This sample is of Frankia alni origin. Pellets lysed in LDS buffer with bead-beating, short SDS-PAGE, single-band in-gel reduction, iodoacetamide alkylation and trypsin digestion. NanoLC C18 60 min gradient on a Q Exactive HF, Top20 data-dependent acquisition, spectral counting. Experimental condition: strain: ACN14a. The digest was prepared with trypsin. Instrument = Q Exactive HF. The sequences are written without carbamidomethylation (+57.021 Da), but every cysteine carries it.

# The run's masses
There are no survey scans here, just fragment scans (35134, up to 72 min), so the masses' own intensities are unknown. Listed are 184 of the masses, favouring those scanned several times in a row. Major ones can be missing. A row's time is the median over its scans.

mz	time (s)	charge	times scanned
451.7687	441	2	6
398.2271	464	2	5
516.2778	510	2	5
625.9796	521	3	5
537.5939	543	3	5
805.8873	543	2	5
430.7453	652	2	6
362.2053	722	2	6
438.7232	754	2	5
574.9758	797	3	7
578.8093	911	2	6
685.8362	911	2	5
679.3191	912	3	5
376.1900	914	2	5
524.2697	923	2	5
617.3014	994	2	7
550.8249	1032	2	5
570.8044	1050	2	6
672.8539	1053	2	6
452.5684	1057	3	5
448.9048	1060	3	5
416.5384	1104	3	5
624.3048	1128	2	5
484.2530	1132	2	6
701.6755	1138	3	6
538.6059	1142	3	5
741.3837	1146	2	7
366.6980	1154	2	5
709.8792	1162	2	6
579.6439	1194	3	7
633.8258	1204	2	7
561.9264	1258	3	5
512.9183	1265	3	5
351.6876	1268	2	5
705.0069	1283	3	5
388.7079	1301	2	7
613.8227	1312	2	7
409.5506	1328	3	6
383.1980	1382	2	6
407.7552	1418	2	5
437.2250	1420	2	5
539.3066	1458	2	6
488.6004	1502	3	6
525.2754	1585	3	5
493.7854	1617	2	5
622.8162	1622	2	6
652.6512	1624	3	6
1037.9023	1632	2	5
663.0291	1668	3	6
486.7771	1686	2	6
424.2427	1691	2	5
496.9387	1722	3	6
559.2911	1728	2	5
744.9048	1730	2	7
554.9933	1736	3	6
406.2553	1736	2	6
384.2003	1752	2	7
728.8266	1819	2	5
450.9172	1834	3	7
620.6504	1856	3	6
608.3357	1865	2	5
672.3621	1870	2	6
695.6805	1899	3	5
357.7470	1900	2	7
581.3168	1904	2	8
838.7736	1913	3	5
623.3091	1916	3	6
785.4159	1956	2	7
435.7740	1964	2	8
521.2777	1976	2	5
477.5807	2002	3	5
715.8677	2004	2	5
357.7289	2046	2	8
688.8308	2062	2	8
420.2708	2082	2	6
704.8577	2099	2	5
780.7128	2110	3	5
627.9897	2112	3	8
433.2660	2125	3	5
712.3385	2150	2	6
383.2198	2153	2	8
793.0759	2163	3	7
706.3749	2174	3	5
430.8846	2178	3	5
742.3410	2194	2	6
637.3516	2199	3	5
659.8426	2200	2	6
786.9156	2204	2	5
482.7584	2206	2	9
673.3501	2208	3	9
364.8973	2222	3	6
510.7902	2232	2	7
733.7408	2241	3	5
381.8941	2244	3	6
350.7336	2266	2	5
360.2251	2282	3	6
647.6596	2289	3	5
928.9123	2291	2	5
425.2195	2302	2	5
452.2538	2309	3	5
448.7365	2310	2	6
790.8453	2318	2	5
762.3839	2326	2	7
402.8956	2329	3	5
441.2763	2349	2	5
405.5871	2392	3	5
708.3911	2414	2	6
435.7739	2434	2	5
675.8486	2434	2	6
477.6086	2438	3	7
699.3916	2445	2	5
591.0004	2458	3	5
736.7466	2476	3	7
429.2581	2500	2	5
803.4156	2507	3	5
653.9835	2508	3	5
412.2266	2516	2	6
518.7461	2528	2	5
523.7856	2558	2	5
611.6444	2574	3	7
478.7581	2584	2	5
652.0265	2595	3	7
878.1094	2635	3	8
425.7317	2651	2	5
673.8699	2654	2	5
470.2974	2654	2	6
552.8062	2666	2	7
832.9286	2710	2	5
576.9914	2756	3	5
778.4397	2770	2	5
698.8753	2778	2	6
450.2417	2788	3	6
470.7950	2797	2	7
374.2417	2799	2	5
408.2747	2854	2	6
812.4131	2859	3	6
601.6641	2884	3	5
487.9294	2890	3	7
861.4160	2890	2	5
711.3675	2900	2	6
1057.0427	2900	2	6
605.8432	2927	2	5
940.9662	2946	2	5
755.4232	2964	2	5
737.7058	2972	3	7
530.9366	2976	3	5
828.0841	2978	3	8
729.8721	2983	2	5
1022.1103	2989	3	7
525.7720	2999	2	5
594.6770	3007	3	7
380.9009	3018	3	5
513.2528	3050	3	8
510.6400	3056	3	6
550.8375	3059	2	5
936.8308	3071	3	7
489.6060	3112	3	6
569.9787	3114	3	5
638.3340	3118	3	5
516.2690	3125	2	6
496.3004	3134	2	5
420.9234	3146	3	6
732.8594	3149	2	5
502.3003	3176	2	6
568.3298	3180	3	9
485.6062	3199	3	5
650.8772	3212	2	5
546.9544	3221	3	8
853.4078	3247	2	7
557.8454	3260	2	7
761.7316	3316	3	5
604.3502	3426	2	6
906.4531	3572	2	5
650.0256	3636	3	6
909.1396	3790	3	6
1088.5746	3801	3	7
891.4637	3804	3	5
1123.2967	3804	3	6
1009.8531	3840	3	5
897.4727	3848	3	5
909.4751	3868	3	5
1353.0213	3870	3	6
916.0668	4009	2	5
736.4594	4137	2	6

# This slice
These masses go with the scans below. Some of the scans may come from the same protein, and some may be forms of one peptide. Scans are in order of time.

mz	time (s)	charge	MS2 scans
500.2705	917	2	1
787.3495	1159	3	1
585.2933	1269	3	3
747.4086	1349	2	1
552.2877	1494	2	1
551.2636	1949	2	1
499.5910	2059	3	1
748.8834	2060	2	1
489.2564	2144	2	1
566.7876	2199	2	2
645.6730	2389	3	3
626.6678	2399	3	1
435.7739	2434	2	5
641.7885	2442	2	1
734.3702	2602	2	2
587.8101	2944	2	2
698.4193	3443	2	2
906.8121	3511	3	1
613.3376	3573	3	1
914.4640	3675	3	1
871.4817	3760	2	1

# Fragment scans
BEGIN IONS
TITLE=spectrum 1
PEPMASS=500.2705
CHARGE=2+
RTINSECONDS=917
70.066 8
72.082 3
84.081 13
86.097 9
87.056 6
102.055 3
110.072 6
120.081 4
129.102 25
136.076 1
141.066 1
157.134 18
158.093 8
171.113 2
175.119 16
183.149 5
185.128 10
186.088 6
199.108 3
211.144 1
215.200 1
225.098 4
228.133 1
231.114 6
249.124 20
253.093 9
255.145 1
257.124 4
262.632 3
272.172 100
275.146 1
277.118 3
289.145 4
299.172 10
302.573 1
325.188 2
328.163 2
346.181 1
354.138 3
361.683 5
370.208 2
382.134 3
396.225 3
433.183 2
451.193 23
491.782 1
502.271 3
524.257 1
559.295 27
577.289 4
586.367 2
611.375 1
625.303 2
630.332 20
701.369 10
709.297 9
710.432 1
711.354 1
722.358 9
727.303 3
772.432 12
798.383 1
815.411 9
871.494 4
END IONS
Peptide matches:
1. ALNAAGGVNGR | 99%
Protein: Leu/Ile/Val/Thr-binding protein putative signal peptide (FRAAL1482, Q0RQN5)
Fragment annotation:
- y(6), 559.295
- y(7), 630.332
- a(2), 157.134
- y(1), 175.119
- b(3), 299.172
- b(2), 185.128
- y(8), 701.369
- y(9), 815.411
- imm L/I, 86.097
- y(1)-NH3, 158.093
- imm N, 87.056
- internal AGG, 186.088
- internal NAA, 257.124
- y(5), 502.271
- imm V, 72.082
- b(4), 370.208
- internal GGVN, 328.163
- y(3), 346.181
- y(9)-NH3, 798.383

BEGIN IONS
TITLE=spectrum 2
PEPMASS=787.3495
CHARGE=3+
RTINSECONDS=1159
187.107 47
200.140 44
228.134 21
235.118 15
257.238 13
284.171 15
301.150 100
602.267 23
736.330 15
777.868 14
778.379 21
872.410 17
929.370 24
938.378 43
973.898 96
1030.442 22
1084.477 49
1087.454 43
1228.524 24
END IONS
Peptide matches:
1. SVNLAECDDKGSPDGNVSCAHK | 90%
Protein: Leu/Ile/Val/Thr-binding protein putative signal peptide (FRAAL1482, Q0RQN5)
Fragment annotation:
- b(3), 301.150
- y(18)^2+, 973.898
- y(10), 1084.477
- b(2), 187.107
- internal NL-CO, 200.140
- y(17)^2+, 938.378
- y(20)^2+, 1087.454
- y(17)-H2O^2+, 929.370
- y(12), 1228.524
- y(5), 602.267
- y(19)^2+, 1030.442
- internal NL, 228.134
- y(8), 872.410
- y(2), 284.171
- y(14)^2+, 736.330

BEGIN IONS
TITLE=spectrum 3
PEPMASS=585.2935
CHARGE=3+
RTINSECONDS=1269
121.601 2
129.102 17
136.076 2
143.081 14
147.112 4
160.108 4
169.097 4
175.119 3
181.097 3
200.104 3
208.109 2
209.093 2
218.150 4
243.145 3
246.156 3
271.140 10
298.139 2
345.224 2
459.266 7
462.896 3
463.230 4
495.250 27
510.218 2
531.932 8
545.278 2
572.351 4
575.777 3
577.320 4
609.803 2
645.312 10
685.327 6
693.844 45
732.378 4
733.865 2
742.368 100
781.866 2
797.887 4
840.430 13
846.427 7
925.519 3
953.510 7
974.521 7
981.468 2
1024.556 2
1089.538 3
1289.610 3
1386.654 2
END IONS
Peptide matches:
1. AAQPPAEDKNCLNVAR | 99%
Protein: Leu/Ile/Val/Thr-binding protein putative signal peptide (FRAAL1482, Q0RQN5)
Fragment annotation:
- y(13)^2+, 742.368
- y(12)^2+, 693.844
- y(13)^3+, 495.250
- b(2), 143.081
- b(3), 271.140
- y(11)^2+, 645.312
- y(7), 846.427
- y(4), 459.266
- y(8), 974.521
- y(12)-NH3^2+, 685.327
- internal PA, 169.097
- y(6), 732.378
- y(5), 572.351
- y(14)-NH3^2+, 797.887
- y(1), 175.119
- y(2), 246.156
- y(9), 1089.538
- y(11), 1289.610
- internal AQ, 200.104
- a(3), 243.145
- b(15)-NH3^2+, 781.866
- y(10)^2+, 609.803
- internal PPAED, 510.218
- y(3), 345.224
- y(13)-NH3^2+, 733.865
- y(9)^2+, 545.278
- internal PAE, 298.139

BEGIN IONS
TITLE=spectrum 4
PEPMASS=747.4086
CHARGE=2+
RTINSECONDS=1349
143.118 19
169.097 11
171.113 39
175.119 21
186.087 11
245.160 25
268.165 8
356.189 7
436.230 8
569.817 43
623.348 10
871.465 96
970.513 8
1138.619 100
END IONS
Peptide matches:
1. GLGQPAVPQKEVDR | 90%
Protein: Putative citrate synthase 2 (FRAAL0109, Q0RUF1)
Fragment annotation:
- y(10), 1138.619
- y(7), 871.465
- y(10)^2+, 569.817
- b(2), 171.113
- y(1), 175.119
- a(2), 143.118
- internal GQ, 186.087
- internal PA, 169.097
- b(7), 623.348
- y(7)^2+, 436.230
- internal PAV, 268.165
- y(8), 970.513
- b(4), 356.189

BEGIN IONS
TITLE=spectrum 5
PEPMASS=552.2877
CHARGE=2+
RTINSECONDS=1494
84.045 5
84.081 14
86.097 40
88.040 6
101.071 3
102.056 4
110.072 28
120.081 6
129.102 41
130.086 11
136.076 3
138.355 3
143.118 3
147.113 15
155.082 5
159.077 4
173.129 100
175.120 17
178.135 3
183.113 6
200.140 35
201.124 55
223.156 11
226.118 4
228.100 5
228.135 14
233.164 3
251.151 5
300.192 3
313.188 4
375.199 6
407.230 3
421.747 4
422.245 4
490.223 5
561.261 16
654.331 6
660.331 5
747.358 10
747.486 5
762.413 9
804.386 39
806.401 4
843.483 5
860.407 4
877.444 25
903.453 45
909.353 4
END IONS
Peptide matches:
1. TVVGSVADAER | 99%
Protein: Oxidoreductase (FRAAL4040, Q0RII6)
Fragment annotation:
- a(2), 173.129
- b(2), 201.124
- y(9), 903.453
- y(8), 804.386
- y(1), 175.120
- y(5), 561.261
- y(7), 747.358
- b(2)-H2O, 183.113
- y(3), 375.199
- imm D, 88.040
- y(6), 660.331
- imm E-H2O, 84.045
- y(4), 490.223
- imm E, 102.056
- b(3), 300.192

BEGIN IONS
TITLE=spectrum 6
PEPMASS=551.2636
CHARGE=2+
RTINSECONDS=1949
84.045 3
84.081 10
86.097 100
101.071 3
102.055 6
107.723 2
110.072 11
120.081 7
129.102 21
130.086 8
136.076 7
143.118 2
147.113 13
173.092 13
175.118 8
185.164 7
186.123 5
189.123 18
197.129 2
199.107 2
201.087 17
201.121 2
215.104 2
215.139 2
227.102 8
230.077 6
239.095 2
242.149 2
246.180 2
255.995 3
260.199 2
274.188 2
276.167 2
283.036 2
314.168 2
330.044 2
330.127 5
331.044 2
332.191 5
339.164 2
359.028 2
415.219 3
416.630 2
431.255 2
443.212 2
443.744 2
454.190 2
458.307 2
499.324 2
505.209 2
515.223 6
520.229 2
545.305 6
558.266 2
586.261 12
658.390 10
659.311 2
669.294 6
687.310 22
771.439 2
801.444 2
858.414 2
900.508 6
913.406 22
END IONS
Peptide matches:
1. VDYHATPEIG | 30%
2. VDYHATPELG | 30%
3. anything else | 40%
Mass alone cannot separate the I and L versions.
Protein: Cytochrome c oxidase subunit 1 (ctaD, Q0RI82), if the peptide is right
Fragment annotation (best match):
- imm L/I, 86.097
- b(8), 913.406
- b(6), 687.310
- y(2), 189.123
- internal AT, 173.092
- b(5), 586.261
- imm H, 110.072
- internal PE, 227.102
- imm Y, 136.076
- b(4), 515.223
- b(6)-H2O, 669.294
- imm E, 102.055
- imm E-H2O, 84.045
- y(4), 415.219
- a(6), 659.311
- internal TP, 199.107
- a(5), 558.266
- b(2), 215.104

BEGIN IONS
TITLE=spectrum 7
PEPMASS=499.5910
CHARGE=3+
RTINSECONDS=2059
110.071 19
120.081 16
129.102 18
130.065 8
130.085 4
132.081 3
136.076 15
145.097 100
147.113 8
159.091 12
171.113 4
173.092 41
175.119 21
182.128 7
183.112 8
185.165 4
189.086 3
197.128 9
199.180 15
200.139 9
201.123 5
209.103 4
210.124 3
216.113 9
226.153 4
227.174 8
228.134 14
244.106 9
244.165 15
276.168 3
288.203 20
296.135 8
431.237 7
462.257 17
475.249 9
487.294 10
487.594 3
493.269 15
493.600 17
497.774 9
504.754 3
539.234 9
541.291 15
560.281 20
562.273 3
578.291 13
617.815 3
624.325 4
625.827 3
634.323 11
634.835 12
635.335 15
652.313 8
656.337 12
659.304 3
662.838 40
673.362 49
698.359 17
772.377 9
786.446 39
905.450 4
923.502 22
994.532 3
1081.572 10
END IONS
Peptide matches:
1. TAGWSAHILEQQR | 99%
Protein: Putative citrate synthase 2 (FRAAL0109, Q0RUF1)
Fragment annotation:
- a(2), 145.097
- y(5), 673.362
- b(2), 173.092
- y(11)^2+, 662.838
- y(6), 786.446
- y(7), 923.502
- y(1), 175.119
- y(4), 560.281
- imm H, 110.071
- y(7)^2+, 462.257
- y(12)^2+, 698.359
- y(9)^2+, 541.291
- internal IL-CO, 199.180
- y(5)-NH3, 656.337
- imm W, 159.091
- y(10)^2+, 634.323
- y(9), 1081.572
- internal GW-CO, 216.113
- internal GW, 244.106
- y(8)^2+, 497.774
- internal SAH, 296.135
- internal IL, 227.174
- y(3), 431.237
- internal AH, 209.103
- y(8), 994.532

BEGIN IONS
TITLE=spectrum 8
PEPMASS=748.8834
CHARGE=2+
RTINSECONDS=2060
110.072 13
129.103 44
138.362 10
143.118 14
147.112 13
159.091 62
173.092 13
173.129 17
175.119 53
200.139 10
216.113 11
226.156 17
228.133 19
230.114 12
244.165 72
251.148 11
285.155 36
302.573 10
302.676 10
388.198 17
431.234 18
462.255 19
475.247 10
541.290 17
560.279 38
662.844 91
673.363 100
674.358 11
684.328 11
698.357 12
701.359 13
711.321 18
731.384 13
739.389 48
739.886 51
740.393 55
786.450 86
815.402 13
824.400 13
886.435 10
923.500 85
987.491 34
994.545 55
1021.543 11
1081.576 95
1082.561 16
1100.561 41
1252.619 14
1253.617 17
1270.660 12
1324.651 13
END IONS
Same neutral mass as scan 7, at another charge and at about the same time. Shared peaks include scan 7's y(6), y(7), y(7)^2+, y(8), y(9), y(9)^2+, y(11)^2+ and y(12)^2+.
Peptide matches:
1. TAGWSAHILEQQR | 99%
Protein: Putative citrate synthase 2 (FRAAL0109, Q0RUF1)
Fragment annotation:
- y(5), 673.363
- y(9), 1081.576
- y(11)^2+, 662.844
- y(6), 786.450
- y(7), 923.500
- imm W, 159.091
- precursor-H2O^2+ M+1, 740.393
- y(8), 994.545
- y(1), 175.119
- precursor-H2O^2+, 739.886
- y(4), 560.279
- y(7)^2+, 462.255
- b(7), 711.321
- y(3), 431.234
- y(9)^2+, 541.290
- imm H, 110.072
- b(8), 824.400
- b(2), 173.092
- y(12)^2+, 698.357
- b(3), 230.114

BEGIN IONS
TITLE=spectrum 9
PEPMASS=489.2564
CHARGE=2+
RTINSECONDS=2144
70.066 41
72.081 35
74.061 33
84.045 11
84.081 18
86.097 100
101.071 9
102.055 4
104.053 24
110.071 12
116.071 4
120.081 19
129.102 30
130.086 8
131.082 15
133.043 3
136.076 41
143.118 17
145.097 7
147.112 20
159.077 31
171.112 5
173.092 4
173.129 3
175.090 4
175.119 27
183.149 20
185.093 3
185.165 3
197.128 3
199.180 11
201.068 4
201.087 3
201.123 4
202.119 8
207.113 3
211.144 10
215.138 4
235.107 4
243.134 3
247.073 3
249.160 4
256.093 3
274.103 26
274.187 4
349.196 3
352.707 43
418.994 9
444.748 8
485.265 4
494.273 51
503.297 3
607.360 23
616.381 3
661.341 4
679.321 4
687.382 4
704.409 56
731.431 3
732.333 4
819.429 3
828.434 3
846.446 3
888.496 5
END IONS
Peptide matches:
1. TGDPLGYVR | 99%
Protein: Putative citrate synthase 2 (FRAAL0109, Q0RUF1)
Fragment annotation:
- imm L/I, 86.097
- y(6), 704.409
- y(4), 494.273
- y(6)^2+, 352.707
- imm P, 70.066
- imm Y, 136.076
- imm V, 72.081
- a(1), 74.061
- b(2), 159.077
- y(1), 175.119
- b(3), 274.103
- y(5), 607.360
- internal PL-CO, 183.149
- internal LG-CO, 143.118
- a(2), 131.082
- internal PL, 211.144
- internal LG, 171.112
- y(6)-NH3, 687.382
- y(2), 274.187
- y(7), 819.429
- b(3)-H2O, 256.093

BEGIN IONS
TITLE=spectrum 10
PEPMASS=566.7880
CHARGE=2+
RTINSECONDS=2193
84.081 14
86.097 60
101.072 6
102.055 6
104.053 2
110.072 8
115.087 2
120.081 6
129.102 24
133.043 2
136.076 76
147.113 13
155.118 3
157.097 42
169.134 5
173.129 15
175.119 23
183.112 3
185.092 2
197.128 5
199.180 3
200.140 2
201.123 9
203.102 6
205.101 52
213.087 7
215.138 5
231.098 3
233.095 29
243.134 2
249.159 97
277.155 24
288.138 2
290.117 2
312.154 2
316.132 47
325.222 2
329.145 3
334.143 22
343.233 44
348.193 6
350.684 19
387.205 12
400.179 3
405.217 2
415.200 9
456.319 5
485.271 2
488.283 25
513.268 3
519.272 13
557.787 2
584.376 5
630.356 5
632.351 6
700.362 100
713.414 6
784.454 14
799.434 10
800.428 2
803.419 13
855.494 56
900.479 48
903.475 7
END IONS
Peptide matches:
1. TMTVPDAIER | 99%
Protein: Geranylgeranyl pyrophosphate synthetase (GGPP synthetase) (GGPPSASE) (Geranylgeranyl diphosphate synthase) (fppS, Q0RQT4)
Fragment annotation:
- y(6), 700.362
- imm L/I, 86.097
- a(2), 205.101
- y(8), 900.479
- b(3)-H2O, 316.132
- b(2), 233.095
- y(4), 488.283
- y(1), 175.119
- b(3), 334.143
- y(6)^2+, 350.684
- internal TV-CO, 173.129
- y(7), 799.434
- internal TV, 201.123
- b(4)-H2O, 415.200
- internal PD, 213.087
- imm E, 102.055
- internal VP, 197.128
- internal VP-CO, 169.134
- internal IE-CO, 215.138
- internal TV-H2O, 183.112
- internal PD-CO, 185.092
- imm M, 104.053
- internal IE, 243.134
- internal VPD, 312.154
- precursor-H2O^2+, 557.787

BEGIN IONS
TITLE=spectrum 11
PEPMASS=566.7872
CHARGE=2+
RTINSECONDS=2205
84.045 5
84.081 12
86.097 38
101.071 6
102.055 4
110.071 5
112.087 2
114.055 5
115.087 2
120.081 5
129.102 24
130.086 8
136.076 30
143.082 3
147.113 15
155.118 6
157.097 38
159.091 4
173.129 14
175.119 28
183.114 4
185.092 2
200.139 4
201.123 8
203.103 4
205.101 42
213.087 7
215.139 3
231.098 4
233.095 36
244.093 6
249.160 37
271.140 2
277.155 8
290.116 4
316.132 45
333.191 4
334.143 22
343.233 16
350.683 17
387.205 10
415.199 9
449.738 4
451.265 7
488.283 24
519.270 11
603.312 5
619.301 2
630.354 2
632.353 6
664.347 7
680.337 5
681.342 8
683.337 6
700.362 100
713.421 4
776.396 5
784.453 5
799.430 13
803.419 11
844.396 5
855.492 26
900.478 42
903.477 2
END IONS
Same precursor as scan 10 and at about the same time. Recurring here: that scan's b(2), b(3), y(1), y(4), y(6), y(6)^2+, y(7) and y(8).
Peptide matches:
1. TMTVPDAIER | 99%
Protein: Geranylgeranyl pyrophosphate synthetase (GGPP synthetase) (GGPPSASE) (Geranylgeranyl diphosphate synthase) (fppS, Q0RQT4)
Fragment annotation:
- y(6), 700.362
- b(3)-H2O, 316.132
- a(2), 205.101
- y(8), 900.478
- imm L/I, 86.097
- b(2), 233.095
- y(1), 175.119
- y(4), 488.283
- b(3), 334.143
- y(6)^2+, 350.683
- internal TV-CO, 173.129
- y(7), 799.430
- b(4)-H2O, 415.199
- internal TV, 201.123
- internal PD, 213.087
- y(6)-NH3, 683.337
- y(5), 603.312
- imm E-H2O, 84.045
- imm E, 102.055
- internal TV-H2O, 183.114
- internal PD-CO, 185.092
- imm R-NH3, 112.087

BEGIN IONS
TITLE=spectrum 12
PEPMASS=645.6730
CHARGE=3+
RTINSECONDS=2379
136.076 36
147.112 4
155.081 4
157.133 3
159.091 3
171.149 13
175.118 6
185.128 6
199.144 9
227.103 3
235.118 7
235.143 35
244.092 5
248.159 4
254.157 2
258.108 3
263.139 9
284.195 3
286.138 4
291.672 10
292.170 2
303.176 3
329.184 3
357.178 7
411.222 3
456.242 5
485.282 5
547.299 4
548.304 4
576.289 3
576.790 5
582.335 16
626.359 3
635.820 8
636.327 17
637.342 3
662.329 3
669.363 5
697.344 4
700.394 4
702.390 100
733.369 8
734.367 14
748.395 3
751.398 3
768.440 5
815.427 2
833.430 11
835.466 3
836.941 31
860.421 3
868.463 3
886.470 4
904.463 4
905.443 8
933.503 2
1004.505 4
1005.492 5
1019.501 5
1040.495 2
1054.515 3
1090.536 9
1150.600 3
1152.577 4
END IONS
Peptide matches:
1. YVGPDPRPLGDVSPGVPRG | 90%
Protein: Putative citrate synthase 2 (FRAAL0109, Q0RUF1)
Fragment annotation:
- y(14)^2+, 702.390
- imm Y, 136.076
- a(2), 235.143
- y(17)^2+, 836.941
- y(6), 582.335
- y(6)^2+, 291.672
- b(2), 263.139
- y(7), 669.363
- y(5), 485.282
- y(8), 768.440
- y(18)^2+, 886.470
- internal GP, 155.081
- internal LGD, 286.138
- a(3), 292.170

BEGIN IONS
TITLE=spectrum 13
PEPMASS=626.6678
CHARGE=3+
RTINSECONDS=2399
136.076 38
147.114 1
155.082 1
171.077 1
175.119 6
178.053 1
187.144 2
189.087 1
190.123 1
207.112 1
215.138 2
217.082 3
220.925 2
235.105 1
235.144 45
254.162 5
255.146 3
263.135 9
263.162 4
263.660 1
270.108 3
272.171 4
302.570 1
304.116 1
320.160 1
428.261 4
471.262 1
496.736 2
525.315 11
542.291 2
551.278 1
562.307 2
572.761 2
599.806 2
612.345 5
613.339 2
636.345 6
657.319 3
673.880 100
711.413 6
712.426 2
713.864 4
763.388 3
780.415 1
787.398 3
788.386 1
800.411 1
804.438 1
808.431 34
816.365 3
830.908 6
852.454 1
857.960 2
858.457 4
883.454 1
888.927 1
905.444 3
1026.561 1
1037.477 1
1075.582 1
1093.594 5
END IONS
Compared with scan 12, the neutral mass is about 57.02 Da lighter. The peaks in common include scan 12's b(2). Shifted by that mass, divided by the ion's charge: that scan's y(5) to 428.261 (y(4) here), y(6) to 525.315 (y(5) here), y(6)^2+ to 263.162 (y(5)^2+ here), y(7) to 612.345 (y(6) here), y(8) to 711.413 (y(7) here).
Peptide matches:
1. YVGPDPRPLGDVSPGVPR | 99%
Protein: Putative citrate synthase 2 (FRAAL0109, Q0RUF1)
Fragment annotation:
- y(13)^2+, 673.880
- a(2), 235.144
- imm Y, 136.076
- y(16)^2+, 808.431
- y(5), 525.315
- b(2), 263.135
- y(1), 175.119
- y(7), 711.413
- internal PRPLGD, 636.345
- y(2)-H2O, 254.162
- y(11), 1093.594
- y(6), 612.345
- y(2), 272.171
- y(5)^2+, 263.162
- y(4), 428.261
- internal GPD, 270.108
- y(2)-NH3, 255.146
- y(17)^2+, 857.960
- b(3), 320.160
- internal GP, 155.082
- b(17)^2+, 852.454
- y(9), 883.454
- y(11)-H2O, 1075.582

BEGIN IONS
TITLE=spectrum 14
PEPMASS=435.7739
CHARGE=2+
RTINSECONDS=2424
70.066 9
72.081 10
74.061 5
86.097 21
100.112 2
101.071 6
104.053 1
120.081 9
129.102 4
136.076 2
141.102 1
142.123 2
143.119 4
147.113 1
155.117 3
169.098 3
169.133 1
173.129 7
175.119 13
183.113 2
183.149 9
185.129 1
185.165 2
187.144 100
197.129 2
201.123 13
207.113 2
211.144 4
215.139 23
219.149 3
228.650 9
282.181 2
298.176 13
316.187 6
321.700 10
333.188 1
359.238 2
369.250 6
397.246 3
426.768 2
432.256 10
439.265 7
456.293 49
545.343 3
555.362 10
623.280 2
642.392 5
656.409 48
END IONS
Peptide matches:
1. TLTVPALR | 99%
Protein: Geranylgeranyl pyrophosphate synthetase (GGPP synthetase) (GGPPSASE) (Geranylgeranyl diphosphate synthase) (fppS, Q0RQT4)
Fragment annotation:
- a(2), 187.144
- y(4), 456.293
- y(6), 656.409
- b(2), 215.139
- imm L/I, 86.097
- b(3)-H2O, 298.176
- internal TV, 201.123
- y(1), 175.119
- imm V, 72.081
- y(5), 555.362
- imm P, 70.066
- y(4)^2+, 228.650
- y(4)-NH3, 439.265
- internal TV-CO, 173.129
- b(3), 316.187
- a(1), 74.061
- b(4)-H2O, 397.246
- internal PA, 169.098
- internal TV-H2O, 183.113
- internal PAL, 282.181
- b(2)-H2O, 197.129
- precursor-H2O^2+, 426.768
- y(3), 359.238
- internal AL, 185.129
- internal PA-CO, 141.102

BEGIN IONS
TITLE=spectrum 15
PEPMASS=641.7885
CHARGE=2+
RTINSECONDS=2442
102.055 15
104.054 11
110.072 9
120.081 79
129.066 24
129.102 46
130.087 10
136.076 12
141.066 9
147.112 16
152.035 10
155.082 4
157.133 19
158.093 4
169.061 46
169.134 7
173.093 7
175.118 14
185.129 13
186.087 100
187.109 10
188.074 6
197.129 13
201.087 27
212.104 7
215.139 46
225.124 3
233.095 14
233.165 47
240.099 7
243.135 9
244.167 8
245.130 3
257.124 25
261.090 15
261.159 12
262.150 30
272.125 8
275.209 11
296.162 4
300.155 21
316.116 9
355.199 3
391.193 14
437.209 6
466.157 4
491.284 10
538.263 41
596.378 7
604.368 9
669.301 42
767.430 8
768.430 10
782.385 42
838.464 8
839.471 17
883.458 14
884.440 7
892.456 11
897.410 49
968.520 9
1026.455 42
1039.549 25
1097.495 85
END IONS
Peptide matches:
1. GQAEDLMFESR | 99%
Protein: Geranylgeranyl pyrophosphate synthetase (GGPP synthetase) (GGPPSASE) (Geranylgeranyl diphosphate synthase) (fppS, Q0RQT4)
Fragment annotation:
- b(2), 186.087
- y(9), 1097.495
- imm F, 120.081
- y(7), 897.410
- b(2)-NH3, 169.061
- y(5), 669.301
- y(8), 1026.455
- y(6), 782.385
- y(4), 538.263
- y(2), 262.150
- internal AE, 201.087
- b(3), 257.124
- imm E, 102.055
- y(3), 391.193
- y(1), 175.118
- imm M, 104.054
- internal AE-CO, 173.093
- b(3)-NH3, 240.099
- a(2), 158.093
- internal LM, 245.130
Probable co-eluting peptide: EIAEAYLGSSIK, charge 2, m/z 640.84; its peaks: y(1) 147.112, b(2) 243.135, y(5) 491.284, y(6) 604.368, y(7) 767.430, y(8) 838.464

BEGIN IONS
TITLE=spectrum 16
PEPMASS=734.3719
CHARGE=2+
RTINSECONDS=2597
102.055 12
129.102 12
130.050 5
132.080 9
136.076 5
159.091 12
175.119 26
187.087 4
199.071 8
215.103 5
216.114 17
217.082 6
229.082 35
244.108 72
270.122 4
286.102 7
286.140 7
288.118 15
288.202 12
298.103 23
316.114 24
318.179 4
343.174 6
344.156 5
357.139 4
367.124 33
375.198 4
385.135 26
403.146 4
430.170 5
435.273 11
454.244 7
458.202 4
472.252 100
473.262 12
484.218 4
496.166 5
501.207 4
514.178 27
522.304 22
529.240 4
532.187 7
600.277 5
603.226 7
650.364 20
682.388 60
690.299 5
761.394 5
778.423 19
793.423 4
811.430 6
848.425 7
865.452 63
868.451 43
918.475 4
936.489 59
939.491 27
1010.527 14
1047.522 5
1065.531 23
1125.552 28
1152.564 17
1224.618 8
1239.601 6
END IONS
Peptide matches:
1. GWVDAAGEPLPGGGGK | 90%
Protein: Geranylgeranyl pyrophosphate synthetase (GGPP synthetase) (GGPPSASE) (Geranylgeranyl diphosphate synthase) (fppS, Q0RQT4)
Fragment annotation:
- y(6), 472.252
- b(2), 244.108
- y(8), 682.388
- y(10), 868.451
- y(13), 1125.552
- y(11), 939.491
- a(2), 216.114
- y(12), 1010.527
- imm E, 102.055
- y(1)-H2O, 129.102
- imm W, 159.091
- y(14), 1224.618
- internal VDA, 286.140
- b(3), 343.174
- y(9), 811.430
- b(6), 600.277
- y(4), 318.179
- b(5), 529.240
- y(5), 375.198
- y(9)-H2O, 793.423
- b(4), 458.202

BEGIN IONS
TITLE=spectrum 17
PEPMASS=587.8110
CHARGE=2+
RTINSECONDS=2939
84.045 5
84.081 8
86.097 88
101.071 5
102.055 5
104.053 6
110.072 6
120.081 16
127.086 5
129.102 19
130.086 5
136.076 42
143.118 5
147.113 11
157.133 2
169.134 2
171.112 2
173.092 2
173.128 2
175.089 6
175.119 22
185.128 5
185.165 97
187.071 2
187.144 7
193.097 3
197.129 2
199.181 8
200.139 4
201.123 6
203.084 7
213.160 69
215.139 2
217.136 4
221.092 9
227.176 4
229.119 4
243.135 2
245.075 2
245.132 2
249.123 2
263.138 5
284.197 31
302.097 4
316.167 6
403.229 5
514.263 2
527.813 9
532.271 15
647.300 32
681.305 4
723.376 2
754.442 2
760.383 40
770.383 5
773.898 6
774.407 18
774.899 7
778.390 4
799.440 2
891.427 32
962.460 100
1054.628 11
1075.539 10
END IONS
Peptide matches:
1. VLAMLDEVER | 99%
Protein: Putative citrate synthase 2 (FRAAL0109, Q0RUF1)
Fragment annotation:
- y(8), 962.460
- a(2), 185.165
- imm L/I, 86.097
- b(2), 213.160
- y(6), 760.383
- y(5), 647.300
- y(7), 891.427
- b(3), 284.197
- y(1), 175.119
- y(4), 532.271
- y(9), 1075.539
- internal AM, 203.084
- internal LAM, 316.167
- internal LD-CO, 201.123
- imm M, 104.053
- internal AM-CO, 175.089
- y(3), 403.229
- internal LA, 185.128
- imm E-H2O, 84.045
- imm E, 102.055
- internal ML-CO, 217.136
- internal LD, 229.119
- internal LA-CO, 157.133
- internal DE, 245.075
- y(4)-H2O, 514.263
- internal ML, 245.132

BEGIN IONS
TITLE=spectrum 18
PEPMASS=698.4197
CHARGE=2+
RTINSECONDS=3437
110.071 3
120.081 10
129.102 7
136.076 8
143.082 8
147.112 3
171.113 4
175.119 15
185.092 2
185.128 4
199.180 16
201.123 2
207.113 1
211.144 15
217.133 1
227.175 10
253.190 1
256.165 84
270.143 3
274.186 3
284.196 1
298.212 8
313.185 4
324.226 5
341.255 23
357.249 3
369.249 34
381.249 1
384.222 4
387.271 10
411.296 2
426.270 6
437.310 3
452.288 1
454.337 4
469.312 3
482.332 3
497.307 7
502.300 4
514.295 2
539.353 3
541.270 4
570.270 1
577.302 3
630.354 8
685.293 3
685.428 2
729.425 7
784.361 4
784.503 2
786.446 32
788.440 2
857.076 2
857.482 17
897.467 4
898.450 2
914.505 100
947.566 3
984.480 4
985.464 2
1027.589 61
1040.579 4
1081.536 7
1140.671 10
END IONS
Peptide matches:
1. AALILGAGVQDLVR | 99%
Protein: Geranylgeranyl pyrophosphate synthetase (GGPP synthetase) (GGPPSASE) (Geranylgeranyl diphosphate synthase) (fppS, Q0RQT4)
Fragment annotation:
- y(9), 914.505
- b(3), 256.165
- y(10), 1027.589
- b(4), 369.249
- y(7), 786.446
- a(4), 341.255
- y(8), 857.482
- internal LI-CO, 199.180
- y(1), 175.119
- internal LI, 227.175
- y(11), 1140.671
- y(3), 387.271
- b(2), 143.082
- internal ALI, 298.212
- y(5), 630.354
- y(6), 729.425
- y(4), 502.300
- internal AL, 185.128
- internal LG, 171.113
- a(5), 454.337
- y(2), 274.186
- b(5), 482.332
- b(6), 539.353
- internal ALIL, 411.296
- y(10)^2+, 514.295
- internal ILG, 284.196

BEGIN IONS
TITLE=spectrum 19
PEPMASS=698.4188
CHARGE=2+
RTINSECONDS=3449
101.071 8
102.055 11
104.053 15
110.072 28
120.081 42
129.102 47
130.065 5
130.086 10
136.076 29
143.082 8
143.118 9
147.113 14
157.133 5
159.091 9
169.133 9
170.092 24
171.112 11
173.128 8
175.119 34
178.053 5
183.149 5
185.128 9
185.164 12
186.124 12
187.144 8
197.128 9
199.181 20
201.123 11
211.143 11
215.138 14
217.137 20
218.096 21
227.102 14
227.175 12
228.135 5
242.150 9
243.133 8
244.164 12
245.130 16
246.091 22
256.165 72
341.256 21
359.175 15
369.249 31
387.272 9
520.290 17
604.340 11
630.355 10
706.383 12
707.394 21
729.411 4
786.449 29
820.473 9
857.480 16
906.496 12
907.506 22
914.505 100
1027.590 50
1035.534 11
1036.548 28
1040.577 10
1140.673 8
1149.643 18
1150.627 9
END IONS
The same precursor as scan 18 and at about the same time. Recurring here: scan 18's y(1), y(3), y(5), y(7), y(8), y(9), y(10) and y(11).
Peptide matches:
1. AALILGAGVQDLVR | 99%
Protein: Geranylgeranyl pyrophosphate synthetase (GGPP synthetase) (GGPPSASE) (Geranylgeranyl diphosphate synthase) (fppS, Q0RQT4)
Fragment annotation:
- y(9), 914.505
- b(3), 256.165
- y(10), 1027.590
- y(1), 175.119
- b(4), 369.249
- y(7), 786.449
- a(4), 341.256
- y(8), 857.480
- y(5), 630.355
- internal LGA, 242.150
- y(3), 387.272
- imm Q, 101.071
- y(11), 1140.673
- b(2), 143.082
- internal AGV, 228.135

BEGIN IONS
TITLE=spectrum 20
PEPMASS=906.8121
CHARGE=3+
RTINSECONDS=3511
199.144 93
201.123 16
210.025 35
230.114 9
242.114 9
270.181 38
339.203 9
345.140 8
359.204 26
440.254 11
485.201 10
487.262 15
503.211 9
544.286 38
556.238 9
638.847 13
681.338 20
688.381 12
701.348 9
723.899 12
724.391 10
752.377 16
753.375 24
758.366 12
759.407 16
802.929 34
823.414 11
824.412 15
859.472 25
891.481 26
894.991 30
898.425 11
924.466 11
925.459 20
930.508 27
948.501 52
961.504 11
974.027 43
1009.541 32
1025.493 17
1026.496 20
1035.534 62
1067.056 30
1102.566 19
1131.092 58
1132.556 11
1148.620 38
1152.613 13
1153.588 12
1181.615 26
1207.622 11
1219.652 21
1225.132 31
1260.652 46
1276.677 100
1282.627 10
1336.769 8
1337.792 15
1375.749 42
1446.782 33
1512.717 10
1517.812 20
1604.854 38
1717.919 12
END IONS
Peptide matches:
1. VVASTGADASAALSAAVGALSGPLHGGAPSR | 99%
Protein: Putative citrate synthase 2 (FRAAL0109, Q0RUF1)
Fragment annotation:
- y(14), 1276.677
- b(2), 199.144
- y(11), 1035.534
- y(26)^2+, 1131.092
- y(10), 948.501
- y(29)^2+, 1260.652
- y(22)^2+, 974.027
- y(15), 1375.749
- y(12), 1148.620
- y(18), 1604.854
- b(3), 270.181
- y(6), 544.286
- y(18)^2+, 802.929
- y(16), 1446.782
- y(23)^2+, 1009.541
- y(28)^2+, 1225.132
- y(24)^2+, 1067.056
- y(20)^2+, 894.991
- y(21)^2+, 930.508
- y(3), 359.204
- y(9), 891.481
- y(27)^2+, 1181.615
- y(19)^2+, 859.472
- y(13), 1219.652
- y(7), 681.338
- y(17), 1517.812
- y(25)^2+, 1102.566
- internal LS, 201.123
- y(17)^2+, 759.407
- y(5), 487.262
- y(14)^2+, 638.847
- y(16)^2+, 723.899
- y(15)^2+, 688.381
- y(19), 1717.919
- b(5)-H2O, 440.254
- internal SGP, 242.114
- b(8), 701.348
- internal TGA, 230.114
- b(4)-H2O, 339.203
- internal TGAD, 345.140

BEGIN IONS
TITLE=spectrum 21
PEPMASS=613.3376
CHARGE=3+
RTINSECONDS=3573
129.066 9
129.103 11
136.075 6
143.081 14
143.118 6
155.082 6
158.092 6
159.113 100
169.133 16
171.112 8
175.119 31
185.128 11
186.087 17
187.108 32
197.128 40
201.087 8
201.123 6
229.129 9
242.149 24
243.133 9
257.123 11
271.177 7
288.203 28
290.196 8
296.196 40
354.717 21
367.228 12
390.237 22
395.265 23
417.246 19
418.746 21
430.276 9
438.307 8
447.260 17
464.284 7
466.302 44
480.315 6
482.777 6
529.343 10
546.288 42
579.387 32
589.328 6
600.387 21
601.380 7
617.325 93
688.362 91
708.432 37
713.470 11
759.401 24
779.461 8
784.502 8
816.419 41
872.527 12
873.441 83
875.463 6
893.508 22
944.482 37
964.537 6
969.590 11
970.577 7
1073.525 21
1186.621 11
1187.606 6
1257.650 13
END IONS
Peptide matches:
1. SVPVVVALEAGGAAAEELR | 99%
Protein: Geranylgeranyl pyrophosphate synthetase (GGPP synthetase) (GGPPSASE) (Geranylgeranyl diphosphate synthase) (fppS, Q0RQT4)
Fragment annotation:
- a(2), 159.113
- y(5), 617.325
- y(6), 688.362
- y(9), 873.441
- internal PVVVA, 466.302
- y(4), 546.288
- y(8), 816.419
- internal VPV, 296.196
- internal VP, 197.128
- y(10), 944.482
- internal PVVVAL, 579.387
- b(2), 187.108
- y(1), 175.119
- y(2), 288.203
- y(7), 759.401
- internal VPVV, 395.265
- y(11), 1073.525
- y(3), 417.246
- internal AGG, 186.087
- internal VP-CO, 169.133
- internal AA, 143.081
- y(13), 1257.650
- internal AGGA, 257.123
- internal AL, 185.128
- internal AG, 129.066
- internal LE, 243.133
- internal VA, 171.112
- internal EA, 201.087
- y(2)-NH3, 271.177
- b(5)-H2O, 464.284
- internal VA-CO, 143.118
- y(1)-NH3, 158.092

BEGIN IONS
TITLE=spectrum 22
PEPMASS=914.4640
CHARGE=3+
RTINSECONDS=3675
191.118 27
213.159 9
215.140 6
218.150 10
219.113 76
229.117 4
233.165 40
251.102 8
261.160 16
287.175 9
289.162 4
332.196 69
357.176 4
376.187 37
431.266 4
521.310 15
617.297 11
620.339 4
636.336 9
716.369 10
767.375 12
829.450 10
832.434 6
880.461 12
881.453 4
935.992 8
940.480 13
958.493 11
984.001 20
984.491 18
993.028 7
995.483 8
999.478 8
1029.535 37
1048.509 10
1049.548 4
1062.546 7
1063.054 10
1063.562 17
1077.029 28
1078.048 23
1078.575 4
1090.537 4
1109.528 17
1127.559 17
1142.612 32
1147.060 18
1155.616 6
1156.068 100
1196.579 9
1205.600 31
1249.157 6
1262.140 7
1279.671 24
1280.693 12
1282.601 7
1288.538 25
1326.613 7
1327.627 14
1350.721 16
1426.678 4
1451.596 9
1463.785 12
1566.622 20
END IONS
Peptide matches:
1. AFLVGTGESSEAELAHIAELVEQAGGR | 99%
Protein: Geranylgeranyl pyrophosphate synthetase (GGPP synthetase) (GGPPSASE) (Geranylgeranyl diphosphate synthase) (fppS, Q0RQT4)
Fragment annotation:
- y(23)^2+, 1156.068
- b(2), 219.113
- b(3), 332.196
- internal FL-CO, 233.165
- y(10), 1029.535
- y(11), 1142.612
- y(24)^2+, 1205.600
- y(21)^2+, 1077.029
- a(2), 191.118
- y(12), 1279.671
- y(19)^2+, 984.001
- y(23)-H2O^2+, 1147.060
- b(21)^2+ M+1, 1063.562
- b(22)^2+, 1127.559
- internal FL, 261.160
- y(13), 1350.721
- y(18)^2+, 940.480
- y(14), 1463.785
- y(9), 958.493
- y(6), 617.297
- y(8), 829.450
- y(7), 716.369
- b(21)^2+, 1063.054
- y(20)^2+, 1048.509
- internal LV, 213.159
- y(24)-H2O^2+, 1196.579
- y(25)^2+, 1262.140
- y(16)^2+, 832.434
- internal VEQ, 357.176
- y(3), 289.162
- b(4), 431.266
- internal VE, 229.117

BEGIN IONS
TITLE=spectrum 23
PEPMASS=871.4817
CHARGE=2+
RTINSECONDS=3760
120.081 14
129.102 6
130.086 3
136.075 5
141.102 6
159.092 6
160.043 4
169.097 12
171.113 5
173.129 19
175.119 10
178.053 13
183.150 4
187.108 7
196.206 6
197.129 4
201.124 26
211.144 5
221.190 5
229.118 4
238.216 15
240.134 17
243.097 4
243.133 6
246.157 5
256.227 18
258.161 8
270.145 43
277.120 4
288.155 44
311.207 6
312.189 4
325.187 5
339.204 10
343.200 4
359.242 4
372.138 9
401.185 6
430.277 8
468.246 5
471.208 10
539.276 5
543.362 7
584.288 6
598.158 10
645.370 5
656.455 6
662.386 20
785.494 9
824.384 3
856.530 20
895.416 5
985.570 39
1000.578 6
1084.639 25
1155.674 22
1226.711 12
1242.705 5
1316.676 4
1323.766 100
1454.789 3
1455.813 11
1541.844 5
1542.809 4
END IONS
Peptide matches:
1. SLSMPAAVEAELLALAR | 99%
Protein: Geranylgeranyl pyrophosphate synthetase (GGPP synthetase) (GGPPSASE) (Geranylgeranyl diphosphate synthase) (fppS, Q0RQT4)
Fragment annotation:
- y(13), 1323.766
- b(3), 288.155
- b(3)-H2O, 270.145
- y(9), 985.570
- b(2), 201.124
- y(10), 1084.639
- y(11), 1155.674
- y(8), 856.530
- y(13)^2+, 662.386
- a(2), 173.129
- internal PAA, 240.134
- internal PA, 169.097
- y(12), 1226.711
- y(1), 175.119
- internal PAAV, 339.204
- y(7), 785.494
- y(4), 430.277
- y(5), 543.362
- internal PA-CO, 141.102
- internal EL, 243.133
- b(4)-H2O, 401.185
- y(15), 1541.844
- internal PAAVE, 468.246
- internal AV, 171.113
- y(2), 246.157
- internal VE, 229.118
- y(3), 359.242

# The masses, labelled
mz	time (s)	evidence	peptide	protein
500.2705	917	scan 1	ALNAAGGVNGR	Leu/Ile/Val/Thr-binding protein putative signal peptide (Q0RQN5)
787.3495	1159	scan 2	SVNLAECDDKGSPDGNVSCAHK	Leu/Ile/Val/Thr-binding protein putative signal peptide (Q0RQN5)
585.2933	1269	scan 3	AAQPPAEDKNCLNVAR	Leu/Ile/Val/Thr-binding protein putative signal peptide (Q0RQN5)
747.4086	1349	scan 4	GLGQPAVPQKEVDR	Putative citrate synthase 2 (Q0RUF1)
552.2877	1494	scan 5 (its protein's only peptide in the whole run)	TVVGSVADAER	Oxidoreductase (Q0RII6) (rests on one peptide)
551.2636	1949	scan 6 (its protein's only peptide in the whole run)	VDYHATPEIG (only a guess)	ctaD, if the peptide is right (rests on one peptide)
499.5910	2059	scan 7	TAGWSAHILEQQR	Putative citrate synthase 2 (Q0RUF1)
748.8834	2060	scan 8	TAGWSAHILEQQR	Putative citrate synthase 2 (Q0RUF1)
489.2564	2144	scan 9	TGDPLGYVR	Putative citrate synthase 2 (Q0RUF1)
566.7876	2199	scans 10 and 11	TMTVPDAIER	fppS
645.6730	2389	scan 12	YVGPDPRPLGDVSPGVPRG	Putative citrate synthase 2 (Q0RUF1)
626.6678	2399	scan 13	YVGPDPRPLGDVSPGVPR	Putative citrate synthase 2 (Q0RUF1)
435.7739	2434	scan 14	TLTVPALR	fppS
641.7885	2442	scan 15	GQAEDLMFESR	fppS
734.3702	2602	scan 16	GWVDAAGEPLPGGGGK	fppS
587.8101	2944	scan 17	VLAMLDEVER	Putative citrate synthase 2 (Q0RUF1)
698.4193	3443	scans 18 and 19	AALILGAGVQDLVR	fppS
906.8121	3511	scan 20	VVASTGADASAALSAAVGALSGPLHGGAPSR	Putative citrate synthase 2 (Q0RUF1)
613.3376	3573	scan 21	SVPVVVALEAGGAAAEELR	fppS
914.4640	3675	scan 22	AFLVGTGESSEAELAHIAELVEQAGGR	fppS
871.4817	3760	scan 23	SLSMPAAVEAELLALAR	fppS

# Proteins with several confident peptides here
- Scans 1, 2 and 3: 3 peptides of Leu/Ile/Val/Thr-binding protein putative signal peptide (FRAAL1482, Q0RQN5). These scans cover residues 84-116 and 400-415 of its 449 residues.
- Scans 4, 7, 8, 9, 12, 13, 17 and 20: 7 peptides of Putative citrate synthase 2 (FRAAL0109, Q0RUF1). These scans cover residues 128-141, 186-235, 328-340 and 351-369 of its 369 residues.
- Scans 10, 11, 14, 15, 16, 18, 19, 21, 22 and 23: 8 peptides of Geranylgeranyl pyrophosphate synthetase (GGPP synthetase) (GGPPSASE) (Geranylgeranyl diphosphate synthase) (fppS, Q0RQT4). These scans cover residues 2-11, 14-21, 40-55, 144-168, 250-295 and 315-331 of its 338 residues.